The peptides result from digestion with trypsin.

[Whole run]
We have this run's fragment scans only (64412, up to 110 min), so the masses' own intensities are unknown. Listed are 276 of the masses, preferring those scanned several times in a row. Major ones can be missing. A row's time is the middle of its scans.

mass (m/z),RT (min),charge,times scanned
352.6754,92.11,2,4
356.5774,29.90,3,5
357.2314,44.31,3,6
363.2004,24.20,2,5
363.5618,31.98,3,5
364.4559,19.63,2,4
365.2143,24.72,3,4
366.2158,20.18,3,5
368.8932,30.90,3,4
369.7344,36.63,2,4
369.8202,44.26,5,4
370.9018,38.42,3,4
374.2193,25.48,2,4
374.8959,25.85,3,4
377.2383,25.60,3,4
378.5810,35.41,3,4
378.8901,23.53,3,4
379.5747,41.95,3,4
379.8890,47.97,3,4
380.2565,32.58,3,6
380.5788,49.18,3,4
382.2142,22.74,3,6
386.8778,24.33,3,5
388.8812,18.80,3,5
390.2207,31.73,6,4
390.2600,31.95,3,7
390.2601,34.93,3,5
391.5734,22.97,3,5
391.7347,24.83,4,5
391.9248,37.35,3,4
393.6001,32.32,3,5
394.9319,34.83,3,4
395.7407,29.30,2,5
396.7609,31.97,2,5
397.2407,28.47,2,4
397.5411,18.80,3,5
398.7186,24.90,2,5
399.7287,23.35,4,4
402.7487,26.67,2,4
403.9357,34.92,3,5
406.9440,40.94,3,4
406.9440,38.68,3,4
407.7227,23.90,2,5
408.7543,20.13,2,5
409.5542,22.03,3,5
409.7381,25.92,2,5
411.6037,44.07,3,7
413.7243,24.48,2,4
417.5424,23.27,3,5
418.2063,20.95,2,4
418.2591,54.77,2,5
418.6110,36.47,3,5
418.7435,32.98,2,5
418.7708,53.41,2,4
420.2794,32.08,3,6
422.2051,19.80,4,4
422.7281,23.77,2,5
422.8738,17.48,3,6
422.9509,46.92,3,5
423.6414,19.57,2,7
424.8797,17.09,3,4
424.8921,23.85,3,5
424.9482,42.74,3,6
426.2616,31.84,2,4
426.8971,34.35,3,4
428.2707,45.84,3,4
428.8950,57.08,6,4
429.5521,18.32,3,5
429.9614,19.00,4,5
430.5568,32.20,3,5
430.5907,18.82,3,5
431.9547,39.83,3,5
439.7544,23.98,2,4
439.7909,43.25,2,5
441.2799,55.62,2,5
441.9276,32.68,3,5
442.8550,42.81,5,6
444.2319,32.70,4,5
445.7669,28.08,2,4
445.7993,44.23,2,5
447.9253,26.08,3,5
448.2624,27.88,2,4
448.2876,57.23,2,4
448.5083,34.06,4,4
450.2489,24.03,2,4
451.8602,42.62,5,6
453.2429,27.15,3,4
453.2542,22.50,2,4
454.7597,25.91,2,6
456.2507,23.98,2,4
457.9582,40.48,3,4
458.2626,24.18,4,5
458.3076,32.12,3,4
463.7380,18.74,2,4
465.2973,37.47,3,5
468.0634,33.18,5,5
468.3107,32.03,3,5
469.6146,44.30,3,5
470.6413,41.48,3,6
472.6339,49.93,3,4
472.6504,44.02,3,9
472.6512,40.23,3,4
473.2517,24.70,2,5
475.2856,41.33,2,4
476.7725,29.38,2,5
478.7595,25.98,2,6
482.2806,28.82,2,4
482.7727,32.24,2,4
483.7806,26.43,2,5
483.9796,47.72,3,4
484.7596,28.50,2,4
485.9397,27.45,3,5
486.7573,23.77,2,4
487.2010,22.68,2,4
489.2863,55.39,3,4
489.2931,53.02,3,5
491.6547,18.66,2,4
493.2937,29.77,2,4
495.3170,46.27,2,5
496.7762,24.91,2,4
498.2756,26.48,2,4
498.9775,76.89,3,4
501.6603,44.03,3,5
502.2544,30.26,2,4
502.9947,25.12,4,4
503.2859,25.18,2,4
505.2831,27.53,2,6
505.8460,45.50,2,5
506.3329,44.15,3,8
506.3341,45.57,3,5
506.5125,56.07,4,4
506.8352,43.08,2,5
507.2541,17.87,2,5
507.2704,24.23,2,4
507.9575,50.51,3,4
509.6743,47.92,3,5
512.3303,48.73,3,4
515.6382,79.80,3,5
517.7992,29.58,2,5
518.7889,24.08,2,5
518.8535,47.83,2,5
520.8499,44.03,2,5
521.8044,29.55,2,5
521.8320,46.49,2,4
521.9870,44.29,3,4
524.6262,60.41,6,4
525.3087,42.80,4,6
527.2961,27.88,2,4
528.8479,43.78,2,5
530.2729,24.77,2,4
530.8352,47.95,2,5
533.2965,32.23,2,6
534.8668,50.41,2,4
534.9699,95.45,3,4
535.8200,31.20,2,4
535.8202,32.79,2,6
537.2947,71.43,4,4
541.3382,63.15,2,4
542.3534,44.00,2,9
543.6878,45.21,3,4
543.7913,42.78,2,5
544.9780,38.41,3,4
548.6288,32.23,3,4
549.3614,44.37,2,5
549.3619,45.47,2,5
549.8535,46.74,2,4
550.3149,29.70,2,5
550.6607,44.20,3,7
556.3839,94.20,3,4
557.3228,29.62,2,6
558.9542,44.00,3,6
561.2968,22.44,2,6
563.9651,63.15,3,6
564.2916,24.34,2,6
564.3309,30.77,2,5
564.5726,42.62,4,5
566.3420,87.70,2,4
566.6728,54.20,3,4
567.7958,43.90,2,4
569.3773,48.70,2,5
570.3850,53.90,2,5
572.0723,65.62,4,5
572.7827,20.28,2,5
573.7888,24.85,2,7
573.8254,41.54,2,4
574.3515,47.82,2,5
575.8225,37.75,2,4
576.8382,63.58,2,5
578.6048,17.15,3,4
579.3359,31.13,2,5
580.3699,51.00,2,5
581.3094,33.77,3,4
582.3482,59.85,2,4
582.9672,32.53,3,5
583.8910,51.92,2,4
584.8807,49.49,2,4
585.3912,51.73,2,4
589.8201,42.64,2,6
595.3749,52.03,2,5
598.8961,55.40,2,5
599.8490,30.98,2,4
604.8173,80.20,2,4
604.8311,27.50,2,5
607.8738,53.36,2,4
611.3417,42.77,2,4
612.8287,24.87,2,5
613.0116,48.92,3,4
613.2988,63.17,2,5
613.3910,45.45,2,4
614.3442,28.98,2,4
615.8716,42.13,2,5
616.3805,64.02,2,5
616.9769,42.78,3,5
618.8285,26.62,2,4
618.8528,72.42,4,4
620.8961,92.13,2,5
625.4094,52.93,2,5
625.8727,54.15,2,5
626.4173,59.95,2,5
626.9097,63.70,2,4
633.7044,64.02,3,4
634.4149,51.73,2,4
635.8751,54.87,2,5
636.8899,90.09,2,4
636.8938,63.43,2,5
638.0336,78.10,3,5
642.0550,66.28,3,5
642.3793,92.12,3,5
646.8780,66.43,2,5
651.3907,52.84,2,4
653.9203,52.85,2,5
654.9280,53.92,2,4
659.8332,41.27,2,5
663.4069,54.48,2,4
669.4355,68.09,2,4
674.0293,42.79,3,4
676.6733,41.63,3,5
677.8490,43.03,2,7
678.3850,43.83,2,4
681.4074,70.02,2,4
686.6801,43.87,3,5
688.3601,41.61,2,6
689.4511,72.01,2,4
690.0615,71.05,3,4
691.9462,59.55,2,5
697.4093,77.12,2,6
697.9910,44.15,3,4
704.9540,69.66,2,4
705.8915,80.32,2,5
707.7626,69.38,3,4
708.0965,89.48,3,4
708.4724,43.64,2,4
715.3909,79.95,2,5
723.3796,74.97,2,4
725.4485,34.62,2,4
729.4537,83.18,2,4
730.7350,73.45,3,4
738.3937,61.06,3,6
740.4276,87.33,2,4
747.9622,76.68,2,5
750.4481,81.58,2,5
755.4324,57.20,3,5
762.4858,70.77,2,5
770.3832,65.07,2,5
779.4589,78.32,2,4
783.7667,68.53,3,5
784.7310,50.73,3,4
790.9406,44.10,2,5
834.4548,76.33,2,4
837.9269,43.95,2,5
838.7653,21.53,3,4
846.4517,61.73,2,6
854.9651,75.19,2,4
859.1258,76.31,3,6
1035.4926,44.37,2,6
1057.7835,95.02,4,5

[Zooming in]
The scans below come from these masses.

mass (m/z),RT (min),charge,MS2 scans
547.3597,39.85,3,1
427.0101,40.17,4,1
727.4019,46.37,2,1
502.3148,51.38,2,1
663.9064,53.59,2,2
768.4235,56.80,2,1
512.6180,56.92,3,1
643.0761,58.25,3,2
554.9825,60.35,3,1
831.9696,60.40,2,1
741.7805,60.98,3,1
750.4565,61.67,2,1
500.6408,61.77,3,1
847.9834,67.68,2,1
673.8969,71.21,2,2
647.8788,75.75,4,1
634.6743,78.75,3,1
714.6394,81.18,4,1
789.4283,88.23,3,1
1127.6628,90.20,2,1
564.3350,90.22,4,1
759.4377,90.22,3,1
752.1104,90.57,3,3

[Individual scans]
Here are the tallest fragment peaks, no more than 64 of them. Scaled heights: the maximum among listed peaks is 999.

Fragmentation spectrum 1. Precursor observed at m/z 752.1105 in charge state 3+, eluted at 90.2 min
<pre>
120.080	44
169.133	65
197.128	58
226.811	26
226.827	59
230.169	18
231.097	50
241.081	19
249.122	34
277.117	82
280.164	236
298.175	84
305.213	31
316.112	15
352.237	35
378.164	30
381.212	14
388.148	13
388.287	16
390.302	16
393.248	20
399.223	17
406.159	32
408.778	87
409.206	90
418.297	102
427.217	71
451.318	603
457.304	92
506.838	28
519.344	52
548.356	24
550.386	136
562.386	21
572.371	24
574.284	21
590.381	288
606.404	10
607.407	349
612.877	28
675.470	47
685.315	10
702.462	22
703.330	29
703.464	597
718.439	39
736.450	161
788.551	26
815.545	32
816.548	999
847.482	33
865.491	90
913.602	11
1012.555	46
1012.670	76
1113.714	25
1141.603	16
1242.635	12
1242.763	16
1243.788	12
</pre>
Ions assigned: b5 816.55, y1 451.32, b4 703.46, y3 607.41, b3 590.38, internal-PVT-H2O 280.16, y4 736.45, y2 550.39, b1 418.30, y5 865.49, internal-PVT 298.18, internal-EF 277.12, b7 1012.67, internal-PVTE 427.22, internal-PV-CO 169.13, internal-PV 197.13, b2 519.34, internal-TE 231.10, a4 675.47, y6 1012.56, imm. F 120.08, y4-H2O 718.44, internal-EF-CO 249.12, y5-H2O 847.48, internal-EFE 406.16, tag ion 305.21, internal-TEF 378.16, internal-PVTEFE 703.33, a5 788.55, b8 1113.71, b3-H2O 572.37, a3 562.39, internal-PVTEF 574.28, y7 1141.60, b9 1242.76, a1 390.30, internal-EEG 316.11, internal-EFE-H2O 388.15, b6 913.60
Peptide call: [TMTpro]-ITAILPVTEFEEGVK[TMTpro]
P(correct): 99%

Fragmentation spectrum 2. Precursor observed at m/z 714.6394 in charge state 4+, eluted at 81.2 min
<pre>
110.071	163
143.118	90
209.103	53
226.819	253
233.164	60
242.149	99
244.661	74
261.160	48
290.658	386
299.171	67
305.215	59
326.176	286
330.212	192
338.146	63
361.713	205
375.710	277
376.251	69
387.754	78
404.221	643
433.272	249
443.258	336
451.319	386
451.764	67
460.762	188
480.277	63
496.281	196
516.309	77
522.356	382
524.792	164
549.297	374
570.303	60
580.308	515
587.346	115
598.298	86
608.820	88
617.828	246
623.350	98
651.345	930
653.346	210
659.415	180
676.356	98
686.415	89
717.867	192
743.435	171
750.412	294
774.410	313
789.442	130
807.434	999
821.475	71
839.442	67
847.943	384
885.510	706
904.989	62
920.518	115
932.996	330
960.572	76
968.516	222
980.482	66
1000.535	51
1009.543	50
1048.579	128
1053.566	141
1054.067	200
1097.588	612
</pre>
Ions assigned: b6 807.43, b4 651.35, y5 885.51, y7 1097.59, b3 580.31, y1 451.32, y12^2 847.94, y2 522.36, y7^2 549.30, y5^2 443.26, y14^2 933.00, y11^2 774.41, b5 750.41, b2 433.27, y8^2 617.83, y15^2 968.52, y9^2 653.35, y17^2 13C 1054.07, y10^2 717.87, y3^2 330.21, y3 659.42, b6-CH4SO 743.44, imm. H 110.07, y17^2 1053.57, b9 1048.58, b7 920.52, b4-CH4SO 587.35, internal-GLA 242.15, a4 623.35, b5-CH4SO 686.42, y8-H2O^2 608.82, b3-CH4SO 516.31, b1 376.25, internal-GLAG 299.17, internal-EAH 338.15, internal-LF-CO 233.16, tag ion 305.22, internal-AH 209.10, y6 1000.54, internal-LF 261.16
Peptide call: [TMTpro]-AGM[Oxidation]AVGLAGLFIEAHPDPEHAK[TMTpro]
P(correct): 99%

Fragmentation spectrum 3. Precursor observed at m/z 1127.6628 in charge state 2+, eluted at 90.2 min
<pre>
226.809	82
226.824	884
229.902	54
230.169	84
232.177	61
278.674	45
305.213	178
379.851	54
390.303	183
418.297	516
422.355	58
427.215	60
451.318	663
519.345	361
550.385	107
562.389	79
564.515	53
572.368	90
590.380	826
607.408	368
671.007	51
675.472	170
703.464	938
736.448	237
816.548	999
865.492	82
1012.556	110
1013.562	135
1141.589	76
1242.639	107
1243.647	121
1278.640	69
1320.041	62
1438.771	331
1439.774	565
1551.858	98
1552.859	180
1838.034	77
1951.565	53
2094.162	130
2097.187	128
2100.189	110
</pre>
The same neutral mass as scan 1, in a different charge state and at about the same time. The peaks in common include scan 1's b4, b5, y1, y2, y3, y4, y5 and y6.
Ions assigned: b5 816.55, b4 703.46, b3 590.38, y1 451.32, y10 13C 1439.77, b1 418.30, y3 607.41, b2 519.35, y10 1438.77, y4 736.45, a1 390.30, y11 13C 1552.86, tag ion 305.21, a4 675.47, y6 13C 1013.56, y8 13C 1243.65, y6 1012.56, y2 550.39, y8 1242.64, y11 1551.86, b3-H2O 572.37, y5 865.49, a3 562.39, internal-PVTE 427.22
Peptide call: [TMTpro]-ITAILPVTEFEEGVK[TMTpro]
P(correct): 99%

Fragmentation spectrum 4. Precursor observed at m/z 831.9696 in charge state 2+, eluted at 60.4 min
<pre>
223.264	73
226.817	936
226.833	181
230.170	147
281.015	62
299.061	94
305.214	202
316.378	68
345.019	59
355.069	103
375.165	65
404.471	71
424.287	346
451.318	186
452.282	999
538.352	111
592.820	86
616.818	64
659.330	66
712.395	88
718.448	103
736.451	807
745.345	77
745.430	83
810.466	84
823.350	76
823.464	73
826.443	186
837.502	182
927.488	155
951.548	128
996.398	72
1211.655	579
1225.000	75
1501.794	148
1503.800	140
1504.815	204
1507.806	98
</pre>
Ions assigned: b1 452.28, y4 736.45, y8 1211.66, a1 424.29, tag ion 305.21, b4 826.44, y1 451.32, y5 837.50, b5 927.49, y6 951.55, y2 538.35, y4-H2O 718.45, b3 712.40, parent-NH3^2 823.46, internal-PYN 375.17
Peptide call: [TMTpro]-FPYNTPTSK[TMTpro]
P(correct): 99%

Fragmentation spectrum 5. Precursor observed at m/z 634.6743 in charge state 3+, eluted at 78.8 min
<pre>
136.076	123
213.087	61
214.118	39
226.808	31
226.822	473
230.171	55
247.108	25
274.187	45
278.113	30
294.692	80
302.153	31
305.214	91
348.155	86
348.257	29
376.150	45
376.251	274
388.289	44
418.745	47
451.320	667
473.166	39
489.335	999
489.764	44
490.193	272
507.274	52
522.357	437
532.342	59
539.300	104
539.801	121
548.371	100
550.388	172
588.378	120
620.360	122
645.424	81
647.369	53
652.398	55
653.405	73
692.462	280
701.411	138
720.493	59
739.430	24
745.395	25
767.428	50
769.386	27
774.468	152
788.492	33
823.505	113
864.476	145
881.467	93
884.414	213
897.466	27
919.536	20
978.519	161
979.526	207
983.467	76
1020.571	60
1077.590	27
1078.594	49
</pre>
Ions assigned: y1 451.32, b1 376.25, b5 884.41, y2 588.38, tag ion 305.21, y2^2 294.69, y4 788.49, a1 348.26, b4 769.39, y5 919.54
Peptide call: [TMTpro]-AFMDDVMSLHK[TMTpro]
P(correct): 99%

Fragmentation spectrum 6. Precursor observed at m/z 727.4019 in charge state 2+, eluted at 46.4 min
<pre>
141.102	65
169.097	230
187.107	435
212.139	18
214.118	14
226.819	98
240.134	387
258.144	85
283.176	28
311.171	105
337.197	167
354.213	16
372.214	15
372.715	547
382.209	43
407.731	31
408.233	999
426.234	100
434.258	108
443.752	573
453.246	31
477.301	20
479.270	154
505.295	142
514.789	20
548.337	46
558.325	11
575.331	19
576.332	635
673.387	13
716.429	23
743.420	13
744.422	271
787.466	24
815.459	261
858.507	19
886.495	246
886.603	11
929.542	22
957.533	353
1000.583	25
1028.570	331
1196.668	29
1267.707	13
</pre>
Ions assigned: b3 576.33, y2 187.11, y3-H2O 240.13, b8 957.53, b9 1028.57, b5 744.42, b6 815.46, b7 886.50, y2-H2O 169.10, b2 505.30, b1 434.26, y4-H2O 311.17, y5 426.23, y3 258.14, a3 548.34, internal-PAAAA 382.21, internal-PAAAAA 453.25, b11 1196.67, a6 787.47, a5 716.43, a8 929.54, a2 477.30, a7 858.51, internal-AAA 214.12, b4 673.39, b12 1267.71, b3-H2O 558.33
Peptide call: [TMTpro]-EAAPAAAAAPAAPA
P(correct): 99%

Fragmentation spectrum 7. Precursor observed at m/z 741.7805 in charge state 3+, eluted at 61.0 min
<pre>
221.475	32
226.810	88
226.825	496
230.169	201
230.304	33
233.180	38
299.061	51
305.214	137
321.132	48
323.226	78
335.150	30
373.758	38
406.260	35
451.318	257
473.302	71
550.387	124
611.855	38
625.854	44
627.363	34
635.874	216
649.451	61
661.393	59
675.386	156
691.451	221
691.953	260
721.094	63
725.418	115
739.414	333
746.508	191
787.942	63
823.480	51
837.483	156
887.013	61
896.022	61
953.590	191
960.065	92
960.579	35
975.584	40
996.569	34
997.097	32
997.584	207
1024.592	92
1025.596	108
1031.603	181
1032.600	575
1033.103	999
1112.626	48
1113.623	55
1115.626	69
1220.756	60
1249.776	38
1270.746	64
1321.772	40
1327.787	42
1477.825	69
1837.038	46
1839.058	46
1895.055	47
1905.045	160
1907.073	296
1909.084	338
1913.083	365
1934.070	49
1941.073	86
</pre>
Ions assigned: no assignments
Peptide call: unidentified

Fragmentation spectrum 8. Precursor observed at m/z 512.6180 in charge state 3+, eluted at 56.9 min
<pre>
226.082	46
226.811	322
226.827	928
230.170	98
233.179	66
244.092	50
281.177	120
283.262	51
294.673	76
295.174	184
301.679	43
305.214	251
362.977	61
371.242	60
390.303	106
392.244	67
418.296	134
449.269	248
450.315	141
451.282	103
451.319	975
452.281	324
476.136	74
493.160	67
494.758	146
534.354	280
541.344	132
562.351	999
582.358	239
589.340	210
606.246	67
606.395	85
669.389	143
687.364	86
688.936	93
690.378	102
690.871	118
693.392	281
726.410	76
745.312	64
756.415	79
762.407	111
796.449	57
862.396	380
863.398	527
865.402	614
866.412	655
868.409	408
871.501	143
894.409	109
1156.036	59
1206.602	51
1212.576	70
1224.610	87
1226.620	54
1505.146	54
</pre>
Ions assigned: b3 562.35, y1 451.32, b4 693.39, a3 534.35, tag ion 305.21, b2 449.27, y2 582.36, y3 669.39, b5-H2O 762.41, y4 756.42, b1 392.24
Peptide call: [TMTpro]-SGLMSSSMK[TMTpro]
P(correct): 99%

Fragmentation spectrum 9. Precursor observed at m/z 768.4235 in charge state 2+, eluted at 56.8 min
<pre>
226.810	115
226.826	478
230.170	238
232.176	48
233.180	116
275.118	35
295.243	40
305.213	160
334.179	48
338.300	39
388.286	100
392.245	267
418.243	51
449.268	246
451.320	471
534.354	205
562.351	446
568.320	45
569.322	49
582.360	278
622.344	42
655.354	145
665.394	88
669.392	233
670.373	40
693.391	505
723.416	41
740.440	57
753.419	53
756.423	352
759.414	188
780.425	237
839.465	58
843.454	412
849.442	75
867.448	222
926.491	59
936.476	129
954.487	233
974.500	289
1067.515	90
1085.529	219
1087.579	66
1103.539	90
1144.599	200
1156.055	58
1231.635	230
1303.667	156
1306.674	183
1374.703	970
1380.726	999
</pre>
The same neutral mass as scan 8, at another charge and at about the same time. The peaks in common include that scan's b1, b2, b3, b4, y1, y2, y3 and y4.
Ions assigned: b4 693.39, y1 451.32, b3 562.35, y5 843.45, y4 756.42, y6 974.50, y2 582.36, b1 392.25, b2 449.27, b5 780.43, y3 669.39, b7 954.49, b6 867.45, b8 1085.53, a3 534.35, y8 1144.60, parent-H2O^2 759.41, tag ion 305.21, b7-H2O 936.48, b8-H2O 1067.52, a4 665.39, b6-H2O 849.44, y7 1087.58, a7 926.49, a6 839.47
Peptide call: [TMTpro]-SGLMSSSMK[TMTpro]
P(correct): 99%

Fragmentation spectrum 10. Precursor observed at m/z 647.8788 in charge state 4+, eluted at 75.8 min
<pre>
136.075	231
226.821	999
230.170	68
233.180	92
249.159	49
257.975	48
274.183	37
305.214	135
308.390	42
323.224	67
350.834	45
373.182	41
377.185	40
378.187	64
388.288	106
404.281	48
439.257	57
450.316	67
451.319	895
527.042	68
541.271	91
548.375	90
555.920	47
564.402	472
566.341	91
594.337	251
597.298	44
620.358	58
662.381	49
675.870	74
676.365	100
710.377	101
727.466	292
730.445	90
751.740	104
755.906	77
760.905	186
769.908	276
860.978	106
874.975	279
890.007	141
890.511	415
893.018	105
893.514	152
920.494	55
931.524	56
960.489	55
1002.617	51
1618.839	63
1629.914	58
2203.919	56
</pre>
Ions assigned: y1 451.32, y2 564.40, y3 727.47, b13^2 874.98, b11^2 769.91, b8^2 594.34, imm. Y 136.08, b11-H2O^2 760.91, tag ion 305.21, b10-H2O^2 710.38, b5 541.27, b9^2 675.87, b7^2 378.19, b12-NH3 1618.84, b14^2 931.52, b3 373.18
Peptide call: TRDPAVDK[TMTpro]YSTPLLYLK[TMTpro]
P(correct): 99%

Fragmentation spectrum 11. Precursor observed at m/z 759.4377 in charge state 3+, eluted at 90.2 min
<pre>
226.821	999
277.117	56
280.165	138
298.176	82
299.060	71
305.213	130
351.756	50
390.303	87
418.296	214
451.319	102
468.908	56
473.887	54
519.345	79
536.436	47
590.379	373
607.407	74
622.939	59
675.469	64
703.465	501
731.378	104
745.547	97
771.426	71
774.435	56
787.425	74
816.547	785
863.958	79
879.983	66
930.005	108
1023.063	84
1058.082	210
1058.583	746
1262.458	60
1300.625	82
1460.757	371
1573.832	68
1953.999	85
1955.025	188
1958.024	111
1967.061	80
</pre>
Compared with scan 3, this peptide measures about 21.98 Da heavier. Recurring here: that scan's b1, b2, b3, b4, b5, y1 and y3. Shifted by that mass: scan 3's y10 to 1460.76, y11 to 1573.83.
Ions assigned: b5 816.55, b4 703.47, b3 590.38, y10 1460.76, b1 418.30, internal-PVT-H2O 280.17, tag ion 305.21, y14^2 930.01, y1 451.32, a1 390.30, internal-PVT 298.18, b2 519.35, y3 607.41, y11^2 787.43, y11 1573.83, a4 675.47, internal-FE 277.12
Peptide call: [TMTpro]-ITAILPVTEFEEGVK[TMTpro] with a sodium ion in place of a proton (+21.982 Da) (unlocalised)
P(correct): 90%

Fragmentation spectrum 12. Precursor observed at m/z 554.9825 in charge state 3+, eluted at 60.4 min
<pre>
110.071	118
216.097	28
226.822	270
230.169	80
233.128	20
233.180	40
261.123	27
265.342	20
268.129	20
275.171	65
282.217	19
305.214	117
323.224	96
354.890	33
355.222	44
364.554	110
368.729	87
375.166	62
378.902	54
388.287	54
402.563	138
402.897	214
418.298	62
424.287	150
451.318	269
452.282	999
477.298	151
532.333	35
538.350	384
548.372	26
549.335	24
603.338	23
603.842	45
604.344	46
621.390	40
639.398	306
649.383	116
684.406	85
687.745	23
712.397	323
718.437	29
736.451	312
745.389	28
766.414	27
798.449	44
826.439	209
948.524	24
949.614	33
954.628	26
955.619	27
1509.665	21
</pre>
The same neutral mass as scan 4, at another charge and at about the same time. The peaks in common include scan 4's b1, b3, b4, y1, y2 and y4.
Ions assigned: b1 452.28, y2 538.35, b3 712.40, y4 736.45, y3 639.40, y1 451.32, b4 826.44, a1 424.29, tag ion 305.21, y4^2 368.73, a3 684.41, internal-PYN 375.17, a4 798.45, y3-H2O 621.39, y4-H2O 718.44, internal-NT 216.10, internal-PY 261.12, b2 549.34, internal-PY-CO 233.13
Peptide call: [TMTpro]-FPYNTPTSK[TMTpro]
P(correct): 99%

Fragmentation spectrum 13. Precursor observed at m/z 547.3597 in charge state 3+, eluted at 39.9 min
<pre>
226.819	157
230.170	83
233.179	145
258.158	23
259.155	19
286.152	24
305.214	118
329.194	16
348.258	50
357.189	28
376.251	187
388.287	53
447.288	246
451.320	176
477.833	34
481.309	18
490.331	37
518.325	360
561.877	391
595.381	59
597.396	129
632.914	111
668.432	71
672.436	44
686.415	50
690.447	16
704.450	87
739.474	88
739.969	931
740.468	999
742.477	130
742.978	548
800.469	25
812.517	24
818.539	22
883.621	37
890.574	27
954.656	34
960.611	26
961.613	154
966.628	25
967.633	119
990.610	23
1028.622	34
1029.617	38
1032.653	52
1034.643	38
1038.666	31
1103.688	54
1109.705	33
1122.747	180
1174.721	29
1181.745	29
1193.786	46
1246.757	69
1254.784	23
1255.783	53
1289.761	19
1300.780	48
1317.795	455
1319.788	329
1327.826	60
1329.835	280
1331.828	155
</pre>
Ions assigned: y5^2 561.88, b3 518.33, b2 447.29, b1 376.25, y5 1122.75, y1 451.32, y6^2 597.40, tag ion 305.21, y7^2 632.91, b7^2 595.38, b5 686.42, a1 348.26, y6 1193.79, internal-PAAK[TMTpro] 672.44, y2 883.62, a3 490.33, y3 954.66, y3^2 477.83
Peptide call: [TMTpro]-AAAPAAK[TMTpro]K[TMTpro]
P(correct): 99%

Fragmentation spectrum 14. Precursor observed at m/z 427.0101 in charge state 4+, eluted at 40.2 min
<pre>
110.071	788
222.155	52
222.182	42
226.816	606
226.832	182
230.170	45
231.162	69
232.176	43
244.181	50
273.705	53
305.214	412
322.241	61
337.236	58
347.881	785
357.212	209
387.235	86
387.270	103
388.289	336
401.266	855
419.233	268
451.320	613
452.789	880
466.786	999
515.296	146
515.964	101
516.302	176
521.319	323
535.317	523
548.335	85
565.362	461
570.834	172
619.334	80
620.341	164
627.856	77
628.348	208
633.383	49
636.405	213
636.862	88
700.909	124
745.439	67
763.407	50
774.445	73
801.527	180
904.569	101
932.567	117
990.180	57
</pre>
Ions assigned: b5^2 466.79, b4^2 401.27, imm. H 110.07, y1 451.32, b6^2 535.32, y2 565.36, tag ion 305.21, y3 636.41, b6^3 357.21, b4 801.53, b7^2 570.83, b5 932.57, a5 904.57, y4^2 387.24, y2-NH3 548.34, b8^2 627.86, b1^2 231.16, b3^2 337.24
Peptide call: [TMTpro]-RIVQMHANK[TMTpro]
P(correct): 99%

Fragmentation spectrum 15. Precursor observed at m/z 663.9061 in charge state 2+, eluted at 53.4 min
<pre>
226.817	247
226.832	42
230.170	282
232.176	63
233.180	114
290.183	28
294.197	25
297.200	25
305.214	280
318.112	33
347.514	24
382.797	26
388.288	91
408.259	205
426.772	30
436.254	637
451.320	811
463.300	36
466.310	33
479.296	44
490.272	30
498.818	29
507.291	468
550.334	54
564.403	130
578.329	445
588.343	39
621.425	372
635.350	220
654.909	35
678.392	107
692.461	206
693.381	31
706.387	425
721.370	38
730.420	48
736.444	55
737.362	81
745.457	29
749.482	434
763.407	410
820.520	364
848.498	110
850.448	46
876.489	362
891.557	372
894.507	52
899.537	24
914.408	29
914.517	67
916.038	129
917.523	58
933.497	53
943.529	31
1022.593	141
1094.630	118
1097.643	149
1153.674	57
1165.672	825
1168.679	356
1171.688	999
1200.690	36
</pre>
Ions assigned: y1 451.32, b1 436.25, b2 507.29, b3 578.33, y5 749.48, b5 706.39, b6 763.41, y3 621.43, y7 891.56, y6 820.52, b7 876.49, tag ion 305.21, b4 635.35, y4 692.46, a1 408.26, y2 564.40, a7 848.50, a5 678.39, a3 550.33, a2 479.30
Peptide call: [TMTpro]-MAAGAGIK[TMTpro]
P(correct): 99%

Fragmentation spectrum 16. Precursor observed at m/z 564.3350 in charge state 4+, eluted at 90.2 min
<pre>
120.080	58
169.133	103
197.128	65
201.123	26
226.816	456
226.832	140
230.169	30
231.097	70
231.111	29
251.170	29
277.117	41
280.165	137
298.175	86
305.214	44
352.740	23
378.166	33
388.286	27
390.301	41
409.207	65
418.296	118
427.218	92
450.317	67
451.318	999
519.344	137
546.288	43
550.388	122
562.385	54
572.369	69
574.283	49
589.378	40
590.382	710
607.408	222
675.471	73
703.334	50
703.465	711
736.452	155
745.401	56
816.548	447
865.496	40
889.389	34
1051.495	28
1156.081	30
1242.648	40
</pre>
Same neutral mass as scan 3, in a different charge state and at about the same time. Recurring here: scan 3's b4, b5, y1, y2, y3, y4, y5 and y8.
Ions assigned: y1 451.32, b4 703.47, b3 590.38, b5 816.55, y3 607.41, y4 736.45, b2 519.34, internal-PVT-H2O 280.17, y2 550.39, b1 418.30, internal-PV-CO 169.13, internal-PVTE 427.22, internal-PVT 298.18, a4 675.47, internal-TE 231.10, b3-H2O 572.37, internal-PV 197.13, imm. F 120.08, a3 562.39, internal-PVTEF 574.28, tag ion 305.21, internal-EF 277.12, a1 390.30, y8 1242.65, y5 865.50, internal-TEF 378.17, internal-VT 201.12
Peptide call: [TMTpro]-ITAILPVTEFEEGVK[TMTpro]
P(correct): 99%

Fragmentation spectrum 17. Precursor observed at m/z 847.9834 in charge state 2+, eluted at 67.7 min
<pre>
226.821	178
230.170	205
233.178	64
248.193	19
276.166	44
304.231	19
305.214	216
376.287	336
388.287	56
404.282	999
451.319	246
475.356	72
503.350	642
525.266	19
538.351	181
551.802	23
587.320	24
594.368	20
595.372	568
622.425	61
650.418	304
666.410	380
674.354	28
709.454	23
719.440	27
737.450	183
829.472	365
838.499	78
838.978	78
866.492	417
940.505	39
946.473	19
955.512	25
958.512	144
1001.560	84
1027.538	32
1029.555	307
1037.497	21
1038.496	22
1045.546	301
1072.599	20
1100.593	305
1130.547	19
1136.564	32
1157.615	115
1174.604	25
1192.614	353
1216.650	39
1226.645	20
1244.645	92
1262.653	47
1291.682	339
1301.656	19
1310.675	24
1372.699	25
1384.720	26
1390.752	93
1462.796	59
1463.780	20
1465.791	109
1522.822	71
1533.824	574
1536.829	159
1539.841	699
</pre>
Ions assigned: b1 404.28, b2 503.35, y3 595.37, b5 866.49, y4 666.41, y5 829.47, y8 1192.61, y9 1291.68, a1 376.29, b6 1029.56, b7 1100.59, b3 650.42, y7 1045.55, y1 451.32, tag ion 305.21, b4 737.45, y2 538.35, y6 958.51, b8 1157.62, b9 1244.65, a6 1001.56, parent-H2O^2 838.98, a5 838.50, a2 475.36, a3 622.43, a9 1216.65, y6-H2O 940.51, y7-H2O 1027.54, b4-H2O 719.44, y8-H2O 1174.60, a4 709.45, a7 1072.60, b9-H2O 1226.65
Peptide call: [TMTpro]-VVFSEYAGSK[TMTpro]
P(correct): 99%

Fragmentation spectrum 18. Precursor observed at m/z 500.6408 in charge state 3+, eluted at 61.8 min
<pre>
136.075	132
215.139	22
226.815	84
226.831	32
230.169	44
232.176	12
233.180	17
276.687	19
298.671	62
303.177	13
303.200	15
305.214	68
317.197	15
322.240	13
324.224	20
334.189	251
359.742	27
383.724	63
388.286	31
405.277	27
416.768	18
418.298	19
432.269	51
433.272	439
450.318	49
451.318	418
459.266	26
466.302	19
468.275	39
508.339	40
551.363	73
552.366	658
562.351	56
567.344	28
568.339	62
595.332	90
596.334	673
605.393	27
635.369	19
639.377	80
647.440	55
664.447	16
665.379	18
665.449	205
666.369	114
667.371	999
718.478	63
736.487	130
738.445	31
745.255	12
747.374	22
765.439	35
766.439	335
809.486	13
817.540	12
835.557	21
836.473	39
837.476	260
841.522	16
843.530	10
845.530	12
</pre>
Ions assigned: y5^2 433.27, y1 451.32, tag ion 305.21, y4 718.48, y2 508.34, y4^2 359.74, y3 605.39, b3 635.37, y3^2 303.20
Peptide call: [TMTpro]-TQTFIPGK[TMTpro]
P(correct): 85%
Likely co-fragmented peptide: [TMTpro]-QYAVALTK[TMTpro] [z=3] - y2 552.37, b2 596.33, y3 665.45, b3 667.37, y4 736.49, b4 766.44, y5 835.56, b5 837.48

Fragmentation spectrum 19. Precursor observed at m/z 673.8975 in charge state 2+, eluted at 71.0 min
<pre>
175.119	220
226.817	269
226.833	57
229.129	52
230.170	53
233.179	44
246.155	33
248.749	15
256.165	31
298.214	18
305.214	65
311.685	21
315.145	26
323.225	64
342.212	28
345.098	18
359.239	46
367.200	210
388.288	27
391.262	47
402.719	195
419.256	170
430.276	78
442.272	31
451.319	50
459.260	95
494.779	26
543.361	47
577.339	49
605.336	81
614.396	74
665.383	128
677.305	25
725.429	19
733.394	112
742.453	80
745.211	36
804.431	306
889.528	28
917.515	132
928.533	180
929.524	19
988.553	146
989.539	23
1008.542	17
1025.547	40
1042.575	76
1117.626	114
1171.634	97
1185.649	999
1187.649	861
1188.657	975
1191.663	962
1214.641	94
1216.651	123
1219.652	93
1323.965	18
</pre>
Ions assigned: b4 804.43, y1 175.12, y8 928.53, b1 419.26, b6 988.55, b5 917.52, parent-NH3^2 665.38, b3 733.39, b2 605.34, y7 742.45, y4 430.28, y6 614.40, tag ion 305.21, y2-NH3 229.13, a2 577.34, y5 543.36, a1 391.26, y3 359.24, y2 246.16, internal-ALA 256.17, y3-NH3 342.21, y7-NH3 725.43, internal-LAL 298.21
Peptide call: [TMTpro]-NWQALALAR
P(correct): 99%

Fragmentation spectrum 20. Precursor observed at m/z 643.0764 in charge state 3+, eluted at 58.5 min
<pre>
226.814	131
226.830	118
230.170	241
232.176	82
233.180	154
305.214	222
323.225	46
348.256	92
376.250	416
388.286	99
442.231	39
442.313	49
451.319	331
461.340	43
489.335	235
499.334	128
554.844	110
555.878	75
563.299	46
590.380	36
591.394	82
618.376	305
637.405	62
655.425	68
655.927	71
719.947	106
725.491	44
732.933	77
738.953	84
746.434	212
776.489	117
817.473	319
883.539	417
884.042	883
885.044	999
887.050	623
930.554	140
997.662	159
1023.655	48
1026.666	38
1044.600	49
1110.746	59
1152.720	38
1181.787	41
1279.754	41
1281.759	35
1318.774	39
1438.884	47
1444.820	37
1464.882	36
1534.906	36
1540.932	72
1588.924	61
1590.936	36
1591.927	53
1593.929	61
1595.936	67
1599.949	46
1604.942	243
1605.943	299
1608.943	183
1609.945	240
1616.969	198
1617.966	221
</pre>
Ions assigned: b1 376.25, y1 451.32, b5 817.47, b3 618.38, b2 489.34, tag ion 305.21, b4 746.43, y3 997.66, b6 930.55, y3^2 499.33, y8^2 776.49, y7^2 719.95, a1 348.26, b8^2 738.95, y5^2 591.39, y4^2 555.88, y6^2 13C 655.93, y6^2 655.43, parent-NH3^3 637.41, y4 1110.75, b7 1044.60, y2^2 442.31, y7 1438.88, a2 461.34, y5 1181.79, internal-IEQA 442.23, a3 590.38
Peptide call: [TMTpro]-AIEQAINK[TMTpro]K[TMTpro]
P(correct): 99%

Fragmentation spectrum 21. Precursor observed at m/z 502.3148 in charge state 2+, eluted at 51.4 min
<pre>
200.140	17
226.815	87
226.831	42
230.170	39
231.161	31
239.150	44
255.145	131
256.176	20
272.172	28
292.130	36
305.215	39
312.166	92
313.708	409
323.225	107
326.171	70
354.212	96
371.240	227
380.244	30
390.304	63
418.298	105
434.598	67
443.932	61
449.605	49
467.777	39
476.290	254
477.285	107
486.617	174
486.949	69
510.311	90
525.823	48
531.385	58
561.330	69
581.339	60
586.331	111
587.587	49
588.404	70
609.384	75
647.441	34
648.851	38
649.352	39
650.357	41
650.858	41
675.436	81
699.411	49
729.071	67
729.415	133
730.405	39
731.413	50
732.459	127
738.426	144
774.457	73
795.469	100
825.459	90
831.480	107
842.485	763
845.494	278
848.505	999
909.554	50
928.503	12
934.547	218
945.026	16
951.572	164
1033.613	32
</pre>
Ions assigned: y2-NH3 255.15, b5 732.46, y6 586.33, b1 418.30, y3-NH3 312.17, b4 675.44, b3 588.40, a1 390.30, b2 531.39, tag ion 305.22, a4 647.44, y2 272.17
Peptide call: [TMTpro]-LLGSGPR
P(correct): 90%

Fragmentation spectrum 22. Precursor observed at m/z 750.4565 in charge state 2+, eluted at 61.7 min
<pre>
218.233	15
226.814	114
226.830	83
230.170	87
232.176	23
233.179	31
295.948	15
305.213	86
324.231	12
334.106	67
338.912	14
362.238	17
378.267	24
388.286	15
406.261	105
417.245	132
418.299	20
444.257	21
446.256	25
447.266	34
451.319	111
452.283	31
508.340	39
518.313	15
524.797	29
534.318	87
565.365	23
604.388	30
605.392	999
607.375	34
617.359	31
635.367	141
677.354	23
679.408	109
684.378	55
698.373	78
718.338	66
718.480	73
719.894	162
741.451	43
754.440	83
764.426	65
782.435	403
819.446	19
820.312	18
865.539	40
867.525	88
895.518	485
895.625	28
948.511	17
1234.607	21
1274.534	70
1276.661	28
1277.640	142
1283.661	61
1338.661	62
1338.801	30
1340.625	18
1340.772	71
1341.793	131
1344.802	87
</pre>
Same neutral mass as scan 18, in a different charge state and at about the same time. The peaks in common include that scan's b3, y1, y2, y3 and y4.
Ions assigned: y3 605.39, b5 895.52, b4 782.44, b3 635.37, y1 451.32, b1 406.26, a5 867.53, b2 534.32, tag ion 305.21, a4 754.44, y4 718.48, b4-H2O 764.43, parent-H2O^2 741.45, y5 865.54, y2 508.34, a3 607.38, b3-H2O 617.36, a1 378.27
Peptide call: [TMTpro]-TQTFIPGK[TMTpro]
P(correct): 99%

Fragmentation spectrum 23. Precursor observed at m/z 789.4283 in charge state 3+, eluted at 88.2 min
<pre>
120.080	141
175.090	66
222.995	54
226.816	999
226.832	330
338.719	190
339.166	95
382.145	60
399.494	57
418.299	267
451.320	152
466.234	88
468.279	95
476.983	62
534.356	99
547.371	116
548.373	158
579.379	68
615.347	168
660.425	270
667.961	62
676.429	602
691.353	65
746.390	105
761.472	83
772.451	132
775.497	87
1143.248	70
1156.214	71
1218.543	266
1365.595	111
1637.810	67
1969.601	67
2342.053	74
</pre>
Ions assigned: y3 676.43, b8 1218.54, y3^2 338.72, b2 615.35, y1 451.32, imm. F 120.08, b3 746.39, b1 468.28, y4 775.50, y2 579.38
Peptide call: [TMTpro]-YFMNADGDFLLVPQK[TMTpro]
P(correct): 99%

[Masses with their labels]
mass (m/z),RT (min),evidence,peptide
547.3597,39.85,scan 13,[TMTpro]-AAAPAAK[TMTpro]K[TMTpro]
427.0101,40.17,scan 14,[TMTpro]-RIVQMHANK[TMTpro]
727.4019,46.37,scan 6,[TMTpro]-EAAPAAAAAPAAPA
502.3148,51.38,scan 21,[TMTpro]-LLGSGPR
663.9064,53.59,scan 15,[TMTpro]-MAAGAGIK[TMTpro]
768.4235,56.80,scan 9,[TMTpro]-SGLMSSSMK[TMTpro]
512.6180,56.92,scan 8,[TMTpro]-SGLMSSSMK[TMTpro]
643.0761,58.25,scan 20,[TMTpro]-AIEQAINK[TMTpro]K[TMTpro]
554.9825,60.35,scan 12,[TMTpro]-FPYNTPTSK[TMTpro]
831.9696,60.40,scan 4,[TMTpro]-FPYNTPTSK[TMTpro]
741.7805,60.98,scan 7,no label
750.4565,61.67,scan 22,[TMTpro]-TQTFIPGK[TMTpro]
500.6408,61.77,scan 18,[TMTpro]-TQTFIPGK[TMTpro]
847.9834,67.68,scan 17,[TMTpro]-VVFSEYAGSK[TMTpro]
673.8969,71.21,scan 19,[TMTpro]-NWQALALAR
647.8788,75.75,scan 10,TRDPAVDK[TMTpro]YSTPLLYLK[TMTpro]
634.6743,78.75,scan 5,[TMTpro]-AFMDDVMSLHK[TMTpro]
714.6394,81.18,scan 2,[TMTpro]-AGM[Oxidation]AVGLAGLFIEAHPDPEHAK[TMTpro]
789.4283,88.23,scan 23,[TMTpro]-YFMNADGDFLLVPQK[TMTpro]
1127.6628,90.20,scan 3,[TMTpro]-ITAILPVTEFEEGVK[TMTpro]
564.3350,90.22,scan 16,[TMTpro]-ITAILPVTEFEEGVK[TMTpro]
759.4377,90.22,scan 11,"[TMTpro]-ITAILPVTEFEEGVK[TMTpro] plus a sodium ion in place of a proton (+21.982 Da), site not determined"
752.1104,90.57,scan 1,[TMTpro]-ITAILPVTEFEEGVK[TMTpro]